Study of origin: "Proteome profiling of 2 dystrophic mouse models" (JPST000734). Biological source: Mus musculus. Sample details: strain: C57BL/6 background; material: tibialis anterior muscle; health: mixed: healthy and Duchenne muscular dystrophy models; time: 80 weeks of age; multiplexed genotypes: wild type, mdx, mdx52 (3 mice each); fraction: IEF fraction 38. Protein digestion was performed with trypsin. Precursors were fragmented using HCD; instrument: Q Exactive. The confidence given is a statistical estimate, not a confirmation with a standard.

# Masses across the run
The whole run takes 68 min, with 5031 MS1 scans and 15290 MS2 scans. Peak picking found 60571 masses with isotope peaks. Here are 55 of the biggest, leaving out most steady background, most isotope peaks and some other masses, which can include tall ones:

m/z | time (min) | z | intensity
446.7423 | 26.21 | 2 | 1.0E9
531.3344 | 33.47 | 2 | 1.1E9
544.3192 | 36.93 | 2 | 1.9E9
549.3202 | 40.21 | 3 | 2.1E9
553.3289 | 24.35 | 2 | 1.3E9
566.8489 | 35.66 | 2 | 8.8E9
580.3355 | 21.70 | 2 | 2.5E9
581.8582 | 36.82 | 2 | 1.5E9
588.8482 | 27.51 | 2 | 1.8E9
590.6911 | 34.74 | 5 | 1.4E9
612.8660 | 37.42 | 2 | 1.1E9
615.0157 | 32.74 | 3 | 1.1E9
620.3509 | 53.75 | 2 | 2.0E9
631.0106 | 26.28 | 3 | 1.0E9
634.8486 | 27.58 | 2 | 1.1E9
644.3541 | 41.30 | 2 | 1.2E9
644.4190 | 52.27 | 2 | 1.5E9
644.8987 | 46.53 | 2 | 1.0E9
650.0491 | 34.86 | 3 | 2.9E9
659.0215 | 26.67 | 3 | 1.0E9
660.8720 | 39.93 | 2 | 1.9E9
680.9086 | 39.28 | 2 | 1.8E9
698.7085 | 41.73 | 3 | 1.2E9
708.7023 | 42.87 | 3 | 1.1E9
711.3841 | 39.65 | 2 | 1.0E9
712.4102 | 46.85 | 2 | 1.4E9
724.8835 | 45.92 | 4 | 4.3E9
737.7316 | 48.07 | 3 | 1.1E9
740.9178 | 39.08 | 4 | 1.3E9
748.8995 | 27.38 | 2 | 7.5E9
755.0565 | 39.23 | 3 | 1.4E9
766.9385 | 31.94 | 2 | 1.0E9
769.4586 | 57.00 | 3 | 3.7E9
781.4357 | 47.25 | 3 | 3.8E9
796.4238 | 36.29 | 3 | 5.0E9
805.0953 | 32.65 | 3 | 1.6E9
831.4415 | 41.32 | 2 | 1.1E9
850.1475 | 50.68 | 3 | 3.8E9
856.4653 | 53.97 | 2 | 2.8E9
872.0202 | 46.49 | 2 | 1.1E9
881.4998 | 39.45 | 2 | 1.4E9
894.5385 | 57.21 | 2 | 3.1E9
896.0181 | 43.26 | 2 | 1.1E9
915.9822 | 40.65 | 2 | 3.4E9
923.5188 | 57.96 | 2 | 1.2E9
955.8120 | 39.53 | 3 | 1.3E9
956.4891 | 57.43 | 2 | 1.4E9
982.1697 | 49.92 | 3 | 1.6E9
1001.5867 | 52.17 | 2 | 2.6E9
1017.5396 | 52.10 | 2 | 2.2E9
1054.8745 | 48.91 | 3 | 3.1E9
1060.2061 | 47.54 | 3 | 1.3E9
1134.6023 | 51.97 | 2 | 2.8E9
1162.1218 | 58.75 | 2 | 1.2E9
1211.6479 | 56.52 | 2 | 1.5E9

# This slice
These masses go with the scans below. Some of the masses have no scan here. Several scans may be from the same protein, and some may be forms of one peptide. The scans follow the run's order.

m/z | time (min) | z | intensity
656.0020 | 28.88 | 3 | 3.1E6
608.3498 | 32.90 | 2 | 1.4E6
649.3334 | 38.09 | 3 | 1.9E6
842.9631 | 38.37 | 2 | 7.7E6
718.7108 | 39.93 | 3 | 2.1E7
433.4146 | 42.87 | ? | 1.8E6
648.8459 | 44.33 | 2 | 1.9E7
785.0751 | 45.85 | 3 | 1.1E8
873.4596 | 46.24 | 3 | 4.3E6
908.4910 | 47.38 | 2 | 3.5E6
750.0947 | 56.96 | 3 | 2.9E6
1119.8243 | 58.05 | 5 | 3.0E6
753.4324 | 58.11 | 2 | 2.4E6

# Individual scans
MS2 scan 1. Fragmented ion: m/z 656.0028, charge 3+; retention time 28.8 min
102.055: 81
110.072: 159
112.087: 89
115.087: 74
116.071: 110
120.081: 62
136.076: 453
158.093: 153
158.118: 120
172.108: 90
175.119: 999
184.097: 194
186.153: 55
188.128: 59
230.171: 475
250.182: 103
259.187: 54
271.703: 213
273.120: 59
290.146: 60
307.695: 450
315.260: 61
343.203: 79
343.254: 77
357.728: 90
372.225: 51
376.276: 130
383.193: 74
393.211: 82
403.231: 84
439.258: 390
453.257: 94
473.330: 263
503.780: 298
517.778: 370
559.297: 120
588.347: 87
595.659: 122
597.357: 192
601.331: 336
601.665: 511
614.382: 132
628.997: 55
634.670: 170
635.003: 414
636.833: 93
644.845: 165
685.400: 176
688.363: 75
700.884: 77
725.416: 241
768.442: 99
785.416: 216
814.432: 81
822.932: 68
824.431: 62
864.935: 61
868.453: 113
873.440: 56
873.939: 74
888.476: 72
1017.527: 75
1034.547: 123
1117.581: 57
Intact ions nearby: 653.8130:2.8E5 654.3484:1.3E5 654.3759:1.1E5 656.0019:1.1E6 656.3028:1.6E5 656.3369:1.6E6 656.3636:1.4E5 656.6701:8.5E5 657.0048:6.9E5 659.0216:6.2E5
Interpreted peaks:
m/z 175.12: y1 +R
m/z 290.15: y2 +D
m/z 403.23: y3 +L
m/z 688.36: y5 +GK[+100.0160]
m/z 785.42: y6 +P
m/z 393.21: y6++
m/z 343.25: b1 +[+229.1629]-I
m/z 250.18: b2++ +R
m/z 614.38: b3 +D
m/z 307.70: b3++
m/z 453.26: b5++ +QY
m/z 1034.55: b6 +E
m/z 517.78: b6++
m/z 158.09: y1-NH3
m/z 273.12: y2-NH3
m/z 868.45: y7-CH4SO
m/z 597.36: b3-NH3
m/z 725.42: b4-NH3
m/z 888.48: b5-NH3
m/z 1017.53: b6-NH3
m/z 1117.58: b7-CH4SO
m/z 315.26: a1
m/z 634.67: p-CH4SO+++
m/z 383.19: int PGK[+100.0160]
m/z 102.06: Imm-E
m/z 112.09: Imm-R-NH3
m/z 136.08: Imm-Y
m/z 230.17: cleaved tag
Leading candidate: [+229.1629]-IRDQYEM[+15.9949]PGK[+100.0160]LDR
Estimated confidence: moderate

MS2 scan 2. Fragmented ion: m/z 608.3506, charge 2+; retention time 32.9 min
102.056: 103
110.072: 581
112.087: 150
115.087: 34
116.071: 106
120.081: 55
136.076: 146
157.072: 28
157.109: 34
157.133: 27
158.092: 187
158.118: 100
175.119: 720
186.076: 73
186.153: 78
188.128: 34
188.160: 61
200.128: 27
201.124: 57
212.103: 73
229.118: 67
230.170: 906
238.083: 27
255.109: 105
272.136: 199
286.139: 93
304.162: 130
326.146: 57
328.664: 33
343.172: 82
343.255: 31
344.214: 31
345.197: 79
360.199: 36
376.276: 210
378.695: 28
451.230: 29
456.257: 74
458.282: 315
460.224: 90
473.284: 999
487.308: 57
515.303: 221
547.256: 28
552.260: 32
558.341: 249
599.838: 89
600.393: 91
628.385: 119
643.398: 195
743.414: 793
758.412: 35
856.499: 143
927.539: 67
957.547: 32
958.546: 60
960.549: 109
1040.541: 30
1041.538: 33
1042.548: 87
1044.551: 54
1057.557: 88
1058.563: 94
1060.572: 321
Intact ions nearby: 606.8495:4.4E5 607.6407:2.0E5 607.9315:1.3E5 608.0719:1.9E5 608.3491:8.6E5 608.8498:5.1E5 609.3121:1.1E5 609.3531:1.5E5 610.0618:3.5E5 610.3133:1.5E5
Interpreted peaks:
m/z 175.12: y1 +R
m/z 360.20: y3 +AN
m/z 473.28: y4 +L
m/z 758.41: y7 +GID
m/z 458.28: b1 +[+229.1629]-K[+100.0160]
m/z 515.30: b2 +G
m/z 628.39: b3 +I
m/z 743.41: b4 +D
m/z 856.50: b5 +L
m/z 927.54: b6 +A
m/z 157.11: y1-H2O
m/z 158.09: y1-NH3
m/z 272.14: y2-NH3
m/z 343.17: y3-NH3
m/z 456.26: y4-NH3
m/z 487.31: a2
m/z 600.39: a3
m/z 599.84: p-NH3++
m/z 201.12: int ID-CO
m/z 229.12: int ID
m/z 286.14: int GID
m/z 112.09: Imm-R-NH3
m/z 230.17: cleaved tag
Leading candidate: [+229.1629]-K[+100.0160]GIDLANR
Estimated confidence: strong

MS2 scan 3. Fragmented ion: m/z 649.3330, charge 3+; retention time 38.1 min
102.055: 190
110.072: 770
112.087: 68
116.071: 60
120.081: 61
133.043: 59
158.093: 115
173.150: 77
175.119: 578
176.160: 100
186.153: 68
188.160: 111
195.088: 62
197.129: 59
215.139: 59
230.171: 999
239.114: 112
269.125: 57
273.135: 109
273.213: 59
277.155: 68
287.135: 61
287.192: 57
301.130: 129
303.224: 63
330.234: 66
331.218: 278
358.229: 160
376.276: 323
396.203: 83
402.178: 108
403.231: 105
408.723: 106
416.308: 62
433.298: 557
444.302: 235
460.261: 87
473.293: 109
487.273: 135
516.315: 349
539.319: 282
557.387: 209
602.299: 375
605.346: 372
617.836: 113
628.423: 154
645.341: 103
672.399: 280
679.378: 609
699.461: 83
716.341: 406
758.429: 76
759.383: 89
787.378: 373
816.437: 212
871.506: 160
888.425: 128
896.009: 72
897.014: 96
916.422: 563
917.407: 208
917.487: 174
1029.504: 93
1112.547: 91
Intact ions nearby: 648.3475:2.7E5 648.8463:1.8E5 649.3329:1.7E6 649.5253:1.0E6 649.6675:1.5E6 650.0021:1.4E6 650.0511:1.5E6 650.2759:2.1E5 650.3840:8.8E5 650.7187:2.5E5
Interpreted peaks:
m/z 175.12: y1 +R
m/z 403.23: y3 +VE
m/z 516.32: y4 +I
m/z 679.38: y5 +Y
m/z 816.44: y6 +H
m/z 408.72: y6++
m/z 917.49: y7 +T
m/z 358.23: b1 +[+229.1629]-Q
m/z 487.27: b2 +E
m/z 602.30: b3 +D
m/z 716.34: b5 +GG
m/z 787.38: b6 +A
m/z 916.42: b7 +E
m/z 1029.50: b8 +I
m/z 158.09: y1-NH3
m/z 287.14: y2-NH3
m/z 1112.55: b9-H2O
m/z 330.23: a1
m/z 759.38: a6
m/z 888.43: a7
m/z 197.13: int IT-H2O
m/z 215.14: int IT
m/z 239.11: int TH
m/z 273.14: int HY-CO
m/z 277.16: int YI
m/z 301.13: int HY
m/z 402.18: int THY
m/z 102.06: Imm-E
m/z 110.07: Imm-H
m/z 112.09: Imm-R-NH3
m/z 230.17: cleaved tag
Leading candidate: [+229.1629]-QEDGGAEITHYIVER
Estimated confidence: very strong

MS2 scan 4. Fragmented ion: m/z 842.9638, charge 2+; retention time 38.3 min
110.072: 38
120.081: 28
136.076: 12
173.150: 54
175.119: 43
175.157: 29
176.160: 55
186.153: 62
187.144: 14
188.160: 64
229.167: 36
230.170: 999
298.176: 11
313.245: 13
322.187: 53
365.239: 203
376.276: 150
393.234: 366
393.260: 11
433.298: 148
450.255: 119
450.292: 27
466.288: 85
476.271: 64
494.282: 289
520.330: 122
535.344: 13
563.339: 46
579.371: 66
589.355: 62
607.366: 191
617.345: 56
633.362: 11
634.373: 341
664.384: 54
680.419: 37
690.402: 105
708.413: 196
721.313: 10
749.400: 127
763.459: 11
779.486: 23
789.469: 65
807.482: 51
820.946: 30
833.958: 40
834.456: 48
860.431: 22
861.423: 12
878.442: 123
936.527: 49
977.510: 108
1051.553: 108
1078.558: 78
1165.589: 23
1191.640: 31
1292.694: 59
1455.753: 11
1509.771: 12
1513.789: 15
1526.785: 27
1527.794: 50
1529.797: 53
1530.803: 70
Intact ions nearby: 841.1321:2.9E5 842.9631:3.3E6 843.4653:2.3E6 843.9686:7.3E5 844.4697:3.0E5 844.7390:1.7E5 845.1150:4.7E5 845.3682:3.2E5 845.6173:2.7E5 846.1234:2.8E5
Interpreted peaks:
m/z 376.28: y1 +K[+229.1629]
m/z 433.30: y2 +G
m/z 520.33: y3 +S
m/z 634.37: y4 +N
m/z 749.40: y5 +N[+0.9840]
m/z 878.44: y6 +E
m/z 977.51: y7 +V
m/z 1078.56: y8 +T
m/z 1191.64: y9 +L
m/z 1292.69: y10 +T
m/z 393.23: b1 +[+229.1629]-Y
m/z 494.28: b2 +T
m/z 607.37: b3 +L
m/z 708.41: b4 +T
m/z 807.48: b5 +V
m/z 936.53: b6 +E
m/z 1051.55: b7 +N[+0.9840]
m/z 1165.59: b8 +N
m/z 617.35: y4-NH3
m/z 860.43: y6-H2O
m/z 861.42: y6-NH3
m/z 476.27: b2-H2O
m/z 589.36: b3-H2O
m/z 690.40: b4-H2O
m/z 789.47: b5-H2O
m/z 365.24: a1
m/z 466.29: a2
m/z 579.37: a3
m/z 680.42: a4
m/z 779.49: a5
m/z 833.96: p-H2O++
m/z 834.46: p-NH3++
m/z 136.08: Imm-Y
m/z 230.17: cleaved tag
Leading candidate: [+229.1629]-YTLTVEN[+0.9840]NSGK[+229.1629]
Estimated confidence: very strong

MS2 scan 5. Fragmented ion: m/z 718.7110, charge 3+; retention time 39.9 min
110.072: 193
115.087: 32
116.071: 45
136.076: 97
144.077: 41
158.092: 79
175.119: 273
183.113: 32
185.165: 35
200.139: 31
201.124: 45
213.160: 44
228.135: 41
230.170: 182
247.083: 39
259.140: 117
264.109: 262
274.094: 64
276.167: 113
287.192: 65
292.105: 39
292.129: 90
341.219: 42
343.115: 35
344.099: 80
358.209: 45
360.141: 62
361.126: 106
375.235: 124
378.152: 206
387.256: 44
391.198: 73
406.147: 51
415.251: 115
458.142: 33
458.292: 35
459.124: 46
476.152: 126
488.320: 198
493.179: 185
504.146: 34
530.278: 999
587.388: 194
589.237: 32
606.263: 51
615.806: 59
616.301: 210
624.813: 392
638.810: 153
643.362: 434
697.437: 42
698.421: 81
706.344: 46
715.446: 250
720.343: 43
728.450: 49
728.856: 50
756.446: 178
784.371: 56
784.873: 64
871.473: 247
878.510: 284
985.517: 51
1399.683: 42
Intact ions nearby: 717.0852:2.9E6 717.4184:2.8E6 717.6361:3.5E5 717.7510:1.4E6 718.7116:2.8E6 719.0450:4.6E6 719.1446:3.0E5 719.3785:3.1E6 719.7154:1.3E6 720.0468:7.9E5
Interpreted peaks:
m/z 175.12: y1 +R
m/z 276.17: y2 +T
m/z 375.24: y3 +V
m/z 488.32: y4 +I
m/z 587.39: y5 +V
m/z 715.45: y6 +Q
m/z 878.51: y7 +Y
m/z 287.19: b1 +[+229.1629]-G
m/z 415.25: b2 +Q
m/z 530.28: b3 +D
m/z 643.36: b4 +L
m/z 756.45: b5 +I
m/z 871.47: b6 +D
m/z 985.52: b7 +N
m/z 638.81: b10++ +N[-17.0265]GH
m/z 720.34: b11++ +Y
m/z 784.37: b12++ +Q
m/z 158.09: y1-NH3
m/z 259.14: y2-NH3
m/z 358.21: y3-NH3
m/z 697.44: y6-H2O
m/z 698.42: y6-NH3
m/z 387.26: a2
m/z 728.45: a5
m/z 183.11: int VT-H2O
m/z 185.17: int VI-CO
m/z 200.14: int QV-CO
m/z 201.12: int VT
m/z 213.16: int VI
m/z 228.14: int QV
m/z 292.11: int N[-17.0265]GH
m/z 292.13: int YQ
m/z 341.22: int QVI
m/z 391.20: int YQV
m/z 406.15: int NN[-17.0265]GH
m/z 110.07: Imm-H
m/z 136.08: Imm-Y
m/z 230.17: cleaved tag
m/z 784.87: b12++ iso1
Leading candidate: [+229.1629]-GQDLIDNN[-17.0265]GHYQVIVTR
Estimated confidence: moderate

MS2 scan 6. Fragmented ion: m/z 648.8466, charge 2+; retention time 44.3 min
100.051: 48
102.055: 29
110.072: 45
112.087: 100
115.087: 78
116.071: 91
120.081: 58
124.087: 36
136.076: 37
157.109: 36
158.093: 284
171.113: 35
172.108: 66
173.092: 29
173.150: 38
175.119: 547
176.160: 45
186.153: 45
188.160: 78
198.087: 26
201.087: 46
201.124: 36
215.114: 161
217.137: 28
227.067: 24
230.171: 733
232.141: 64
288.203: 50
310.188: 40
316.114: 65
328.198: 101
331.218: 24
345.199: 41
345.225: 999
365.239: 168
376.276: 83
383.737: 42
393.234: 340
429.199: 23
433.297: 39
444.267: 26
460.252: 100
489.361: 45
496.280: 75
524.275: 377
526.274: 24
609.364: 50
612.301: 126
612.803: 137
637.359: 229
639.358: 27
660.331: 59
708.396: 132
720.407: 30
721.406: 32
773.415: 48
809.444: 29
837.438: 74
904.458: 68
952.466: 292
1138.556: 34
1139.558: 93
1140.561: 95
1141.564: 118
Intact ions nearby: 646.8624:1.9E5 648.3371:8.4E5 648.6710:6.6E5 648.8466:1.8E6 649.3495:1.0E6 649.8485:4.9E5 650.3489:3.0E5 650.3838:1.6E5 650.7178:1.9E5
Interpreted peaks:
m/z 175.12: y1 +R
m/z 232.14: y2 +G
m/z 345.23: y3 +L
m/z 460.25: y4 +D
m/z 660.33: y6 +AE
m/z 773.42: y7 +I
m/z 904.46: y8 +M
m/z 393.23: b1 +[+229.1629]-Y
m/z 524.28: b2 +M
m/z 637.36: b3 +I
m/z 708.40: b4 +A
m/z 837.44: b5 +E
m/z 952.47: b6 +D
m/z 157.11: y1-H2O
m/z 158.09: y1-NH3
m/z 215.11: y2-NH3
m/z 328.20: y3-NH3
m/z 365.24: a1
m/z 496.28: a2
m/z 609.36: a3
m/z 809.44: a5
m/z 171.11: int LG
m/z 173.09: int AE-CO
m/z 201.09: int AE
m/z 316.11: int AED
m/z 429.20: int IAED
m/z 102.06: Imm-E
m/z 112.09: Imm-R-NH3
m/z 136.08: Imm-Y
m/z 230.17: cleaved tag
Leading candidate: [+229.1629]-YMIAEDLGR
Estimated confidence: very strong

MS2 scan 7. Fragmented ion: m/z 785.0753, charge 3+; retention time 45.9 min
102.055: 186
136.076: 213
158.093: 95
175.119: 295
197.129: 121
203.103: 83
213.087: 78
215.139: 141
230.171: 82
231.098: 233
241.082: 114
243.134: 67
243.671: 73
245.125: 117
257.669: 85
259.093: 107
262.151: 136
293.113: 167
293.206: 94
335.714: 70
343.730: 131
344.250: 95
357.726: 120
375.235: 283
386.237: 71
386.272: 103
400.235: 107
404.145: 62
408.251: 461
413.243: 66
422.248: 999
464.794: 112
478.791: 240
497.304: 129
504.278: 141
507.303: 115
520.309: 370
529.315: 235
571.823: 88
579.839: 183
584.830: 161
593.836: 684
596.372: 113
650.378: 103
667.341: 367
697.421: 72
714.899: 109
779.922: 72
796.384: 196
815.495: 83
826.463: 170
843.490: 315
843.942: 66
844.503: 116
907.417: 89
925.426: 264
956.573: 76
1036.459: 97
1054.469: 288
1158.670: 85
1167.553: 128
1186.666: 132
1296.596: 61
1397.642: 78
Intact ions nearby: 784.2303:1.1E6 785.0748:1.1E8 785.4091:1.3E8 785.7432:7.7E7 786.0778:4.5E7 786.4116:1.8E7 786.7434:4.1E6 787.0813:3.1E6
Interpreted peaks:
m/z 175.12: y1 +R
m/z 262.15: y2 +S
m/z 375.24: y3 +I
m/z 504.28: y4 +E
m/z 667.34: y5 +Y
m/z 796.38: y6 +E
m/z 925.43: y7 +E
m/z 1054.47: y8 +E
m/z 1167.55: y9 +I
m/z 1296.60: y10 +E
m/z 1397.64: y11 +T
m/z 386.27: b1 +[+229.1629]-R
m/z 257.67: b2++ +Q
m/z 357.73: b4++ +VT
m/z 843.49: b5 +E
m/z 422.25: b5++
m/z 956.57: b6 +I
m/z 478.79: b6++
m/z 529.32: b7++ +T
m/z 1186.67: b8 +E
m/z 593.84: b8++
m/z 650.38: b9++ +I
m/z 714.90: b10++ +E
m/z 843.94: b12++ +EE
m/z 158.09: y1-NH3
m/z 245.13: y2-NH3
m/z 907.42: y7-H2O
m/z 1036.46: y8-H2O
m/z 497.30: b2-NH3
m/z 596.37: b3-NH3
m/z 697.42: b4-NH3
m/z 826.46: b5-NH3
m/z 413.24: b5-H2O++
m/z 520.31: b7-H2O++
m/z 584.83: b8-H2O++
m/z 815.50: a5
m/z 1158.67: a8
m/z 197.13: int IT-H2O
m/z 203.10: int TE-CO
m/z 213.09: int TE-H2O
m/z 215.14: int IT
m/z 231.10: int TE
m/z 241.08: int EE-H2O
m/z 243.13: int EI
m/z 259.09: int EE
m/z 293.11: int EY
m/z 102.06: Imm-E
m/z 136.08: Imm-Y
m/z 230.17: cleaved tag
Leading candidate: [+229.1629]-RQVTEITEIEEEYEISR
Estimated confidence: very strong

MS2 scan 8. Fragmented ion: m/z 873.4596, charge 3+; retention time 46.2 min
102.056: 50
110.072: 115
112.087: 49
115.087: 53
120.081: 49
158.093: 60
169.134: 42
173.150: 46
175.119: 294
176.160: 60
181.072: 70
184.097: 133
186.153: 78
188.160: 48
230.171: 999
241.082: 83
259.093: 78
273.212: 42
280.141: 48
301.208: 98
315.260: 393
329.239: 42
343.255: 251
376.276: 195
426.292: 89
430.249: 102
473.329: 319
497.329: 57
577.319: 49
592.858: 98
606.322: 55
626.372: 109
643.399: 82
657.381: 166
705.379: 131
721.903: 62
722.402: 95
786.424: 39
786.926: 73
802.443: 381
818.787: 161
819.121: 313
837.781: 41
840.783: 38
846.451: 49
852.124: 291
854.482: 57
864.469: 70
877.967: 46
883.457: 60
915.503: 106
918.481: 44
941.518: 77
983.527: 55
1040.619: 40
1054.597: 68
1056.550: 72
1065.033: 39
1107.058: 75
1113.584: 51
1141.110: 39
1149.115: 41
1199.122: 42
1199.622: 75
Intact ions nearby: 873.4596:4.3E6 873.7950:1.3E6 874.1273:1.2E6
Interpreted peaks:
m/z 175.12: y1 +R
m/z 606.32: y5
m/z 802.44: y7 +PV
m/z 592.86: y10++ +LLR
m/z 657.38: y11++ +E
m/z 721.90: y12++ +E
m/z 786.42: y13++ +E
m/z 1065.03: y17++
m/z 343.26: b1 +[+229.1629]-I
m/z 918.48: b5
m/z 158.09: y1-NH3
m/z 941.52: y8-NH3
m/z 1054.60: y9-NH3
m/z 426.29: b2-CH4SO
m/z 497.33: b3-CH4SO
m/z 626.37: b4-CH4SO
m/z 854.48: b5-CH4SO
m/z 983.53: b6-CH4SO
m/z 315.26: a1
m/z 852.12: p-CH4SO+++
m/z 102.06: Imm-E
m/z 112.09: Imm-R-NH3
m/z 230.17: cleaved tag
m/z 722.40: y12++ iso1
m/z 786.93: y13++ iso1
Leading candidate: [+229.1629]-IM[+15.9949]AEK[+100.0160]EEEELLRPVTTTQR
Estimated confidence: strong

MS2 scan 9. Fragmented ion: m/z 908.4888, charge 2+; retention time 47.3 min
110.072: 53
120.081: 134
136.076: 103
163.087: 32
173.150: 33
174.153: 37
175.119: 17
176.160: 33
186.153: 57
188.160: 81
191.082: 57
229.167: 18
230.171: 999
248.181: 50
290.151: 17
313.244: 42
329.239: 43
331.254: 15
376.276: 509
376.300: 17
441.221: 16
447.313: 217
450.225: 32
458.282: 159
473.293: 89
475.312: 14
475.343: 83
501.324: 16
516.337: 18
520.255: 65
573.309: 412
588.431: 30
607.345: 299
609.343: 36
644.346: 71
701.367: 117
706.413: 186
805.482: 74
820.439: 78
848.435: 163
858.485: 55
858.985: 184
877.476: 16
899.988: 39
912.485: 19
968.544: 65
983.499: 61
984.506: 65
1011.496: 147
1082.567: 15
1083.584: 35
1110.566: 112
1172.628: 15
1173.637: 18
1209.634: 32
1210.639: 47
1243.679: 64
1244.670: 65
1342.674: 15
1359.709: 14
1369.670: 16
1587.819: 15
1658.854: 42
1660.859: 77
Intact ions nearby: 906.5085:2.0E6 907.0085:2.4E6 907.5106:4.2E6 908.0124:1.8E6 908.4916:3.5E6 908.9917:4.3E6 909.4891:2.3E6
Interpreted peaks:
m/z 376.28: y1 +K[+229.1629]
m/z 447.31: y2 +A
m/z 607.35: y3 +C[+57.0215]
m/z 706.41: y4 +V
m/z 805.48: y5 +V
m/z 968.54: y6 +Y
m/z 1172.63: y8 +GF
m/z 1243.68: y9 +A
m/z 458.28: b1 +[+229.1629]-K[+100.0160]
m/z 573.31: b2 +D
m/z 644.35: b3 +A
m/z 701.37: b4 +G
m/z 848.44: b5 +F
m/z 1011.50: b6 +Y
m/z 1110.57: b7 +V
m/z 1209.63: b8 +V
m/z 1369.67: b9 +C[+57.0215]
m/z 820.44: a5
m/z 983.50: a6
m/z 1082.57: a7
m/z 120.08: Imm-F
m/z 136.08: Imm-Y
m/z 230.17: cleaved tag
m/z 984.51: a6 iso1
m/z 1173.64: y8 iso1
m/z 1210.64: b8 iso1
Leading candidate: [+229.1629]-K[+100.0160]DAGFYVVC[+57.0215]AK[+229.1629]
Estimated confidence: strong

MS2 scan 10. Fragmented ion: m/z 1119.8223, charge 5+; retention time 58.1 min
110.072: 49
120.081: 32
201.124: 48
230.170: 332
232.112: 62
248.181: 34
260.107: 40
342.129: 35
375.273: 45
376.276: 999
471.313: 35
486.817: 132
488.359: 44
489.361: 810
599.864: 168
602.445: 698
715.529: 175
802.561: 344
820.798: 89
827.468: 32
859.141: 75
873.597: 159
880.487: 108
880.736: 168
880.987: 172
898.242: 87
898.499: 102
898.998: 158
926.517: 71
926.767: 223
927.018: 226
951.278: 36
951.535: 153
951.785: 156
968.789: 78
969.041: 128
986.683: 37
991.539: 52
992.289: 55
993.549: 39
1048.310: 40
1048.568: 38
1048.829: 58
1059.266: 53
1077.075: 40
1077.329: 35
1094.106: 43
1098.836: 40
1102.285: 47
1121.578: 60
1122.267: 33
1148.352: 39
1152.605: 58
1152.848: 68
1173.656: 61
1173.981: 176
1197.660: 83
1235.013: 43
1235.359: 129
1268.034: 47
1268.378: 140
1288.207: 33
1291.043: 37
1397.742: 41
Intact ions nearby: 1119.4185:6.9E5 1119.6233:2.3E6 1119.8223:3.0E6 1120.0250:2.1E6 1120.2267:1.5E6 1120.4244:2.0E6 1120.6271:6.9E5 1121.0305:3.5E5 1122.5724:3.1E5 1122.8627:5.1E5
Interpreted peaks:
m/z 376.28: y1 +K[+229.1629]
m/z 489.36: y2 +I
m/z 602.45: y3 +L
m/z 715.53: y4 +I
m/z 802.56: y5 +S
m/z 873.60: y6 +A
m/z 986.68: y7 +L
m/z 471.31: b3 +[+229.1629]-AGI
m/z 486.82: b6++ +SGK[+229.1629]
m/z 599.86: b8++ +PE
m/z 820.80: b16+++
m/z 1288.21: b17++ +D
m/z 859.14: b17+++
m/z 1173.66: b23+++
m/z 1235.01: b25+++ +AL
m/z 1268.03: b26+++ +V
m/z 201.12: int IS
m/z 232.11: int VC[+57.0215]-CO
m/z 260.11: int VC[+57.0215]
m/z 230.17: cleaved tag
m/z 1173.98: b23+++ iso1
m/z 1268.38: b26+++ iso1
Leading candidate: [+229.1629]-AGISGK[+229.1629]PEPTIEWYK[+229.1629]DDK[+229.1629]ELQTN[+0.9840]ALVC[+57.0215]VENSTDLASILIK[+229.1629] via the M+2 peak
Estimated confidence: weak
Other contenders: [+229.1629]-AGISGK[+229.1629]PEPTIEWYK[+229.1629]DDK[+229.1629]ELQTNALVC[+57.0215]VEN[+0.9840]STDLASILIK[+229.1629] via the M+2 peak (very weak); [+229.1629]-AGISGK[+229.1629]PEPTIEWYK[+229.1629]DDK[+229.1629]ELQ[+0.9840]TNALVC[+57.0215]VENSTDLASILIK[+229.1629] via the M+2 peak (very weak); [+229.1629]-AGISGK[+229.1629]PEPTIEWYK[+229.1629]DDK[+229.1629]ELQTNALVC[+57.0215]VENSTDLASILIK[+229.1629] via the M+3 peak (very weak)
The 1 Da shift has two readings: isotope or deamidation.

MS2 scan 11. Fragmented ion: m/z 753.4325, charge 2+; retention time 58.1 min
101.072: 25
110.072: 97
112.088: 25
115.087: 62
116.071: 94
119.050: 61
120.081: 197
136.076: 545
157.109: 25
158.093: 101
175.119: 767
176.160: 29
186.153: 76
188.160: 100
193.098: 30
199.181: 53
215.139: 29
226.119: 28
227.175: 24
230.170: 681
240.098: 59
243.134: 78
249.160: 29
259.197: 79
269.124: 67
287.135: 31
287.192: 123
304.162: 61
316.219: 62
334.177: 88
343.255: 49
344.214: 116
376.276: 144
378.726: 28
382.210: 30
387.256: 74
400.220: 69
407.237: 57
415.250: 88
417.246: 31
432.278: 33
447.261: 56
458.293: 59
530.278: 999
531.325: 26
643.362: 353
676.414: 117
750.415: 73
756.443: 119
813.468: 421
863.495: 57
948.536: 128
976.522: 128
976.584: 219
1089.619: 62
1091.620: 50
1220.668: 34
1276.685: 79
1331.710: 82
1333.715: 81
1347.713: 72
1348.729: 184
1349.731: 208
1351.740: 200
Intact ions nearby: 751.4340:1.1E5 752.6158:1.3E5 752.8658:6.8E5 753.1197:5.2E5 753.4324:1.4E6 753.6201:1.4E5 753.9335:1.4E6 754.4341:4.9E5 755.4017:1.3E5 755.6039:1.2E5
Interpreted peaks:
m/z 175.12: y1 +R
m/z 304.16: y2 +E
m/z 417.25: y3 +L
m/z 750.42: y6 +GYI
m/z 863.50: y7 +L
m/z 976.58: y8 +I
m/z 1091.62: y9 +D
m/z 287.19: b1 +[+229.1629]-G
m/z 344.21: b2 +G
m/z 415.25: b3 +A
m/z 530.28: b4 +D
m/z 643.36: b5 +I
m/z 756.44: b6 +L
m/z 813.47: b7 +G
m/z 976.52: b8 +Y
m/z 1089.62: b9 +I
m/z 157.11: y1-H2O
m/z 158.09: y1-NH3
m/z 287.14: y2-NH3
m/z 400.22: y3-NH3
m/z 259.20: a1
m/z 316.22: a2
m/z 387.26: a3
m/z 948.54: a8
m/z 199.18: int IL-CO
m/z 215.14: int LE-CO
m/z 227.18: int IL
m/z 243.13: int LE
m/z 334.18: int LGY
m/z 447.26: int ILGY
m/z 112.09: Imm-R-NH3
m/z 136.08: Imm-Y
m/z 230.17: cleaved tag
Leading candidate: [+229.1629]-GGADILGYILER
Estimated confidence: very strong

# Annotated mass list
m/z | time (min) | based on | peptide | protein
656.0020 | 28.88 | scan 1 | [+229.1629]-IRDQYEM[+15.9949]PGK[+100.0160]LDR (uncertain) | Ttn, if the peptide is right
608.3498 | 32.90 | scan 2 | [+229.1629]-K[+100.0160]GIDLANR | Ttn
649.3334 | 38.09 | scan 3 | [+229.1629]-QEDGGAEITHYIVER | Ttn
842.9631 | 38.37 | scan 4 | [+229.1629]-YTLTVEN[+0.9840]NSGK[+229.1629] | Ttn
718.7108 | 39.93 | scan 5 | [+229.1629]-GQDLIDNN[-17.0265]GHYQVIVTR (uncertain) | Ttn, if the peptide is right
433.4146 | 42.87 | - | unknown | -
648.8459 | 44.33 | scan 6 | [+229.1629]-YMIAEDLGR | Ttn
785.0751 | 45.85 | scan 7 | [+229.1629]-RQVTEITEIEEEYEISR | Ttn
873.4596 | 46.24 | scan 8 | [+229.1629]-IM[+15.9949]AEK[+100.0160]EEEELLRPVTTTQR | Ttn
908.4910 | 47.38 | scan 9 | [+229.1629]-K[+100.0160]DAGFYVVC[+57.0215]AK[+229.1629] | Ttn
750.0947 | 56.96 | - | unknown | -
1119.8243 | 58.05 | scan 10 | [+229.1629]-AGISGK[+229.1629]PEPTIEWYK[+229.1629]DDK[+229.1629]ELQTN[+0.9840]ALVC[+57.0215]VENSTDLASILIK[+229.1629] via the M+2 peak (uncertain) | Ttn
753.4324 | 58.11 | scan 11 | [+229.1629]-GGADILGYILER | Ttn

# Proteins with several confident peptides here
- Scans 2, 3, 4, 6, 7, 8, 9, 10 and 11: 9 peptides of Titin (Ttn, A2ASS6). These scans cover residues 28683-28722, 30215-30225, 30954-30968, 31272-31279, 32045-32056, 32883-32893, 33040-33048, 33985-34003 and 34028-34044 of its 35213 residues. Scans 1 and 5 may belong here too.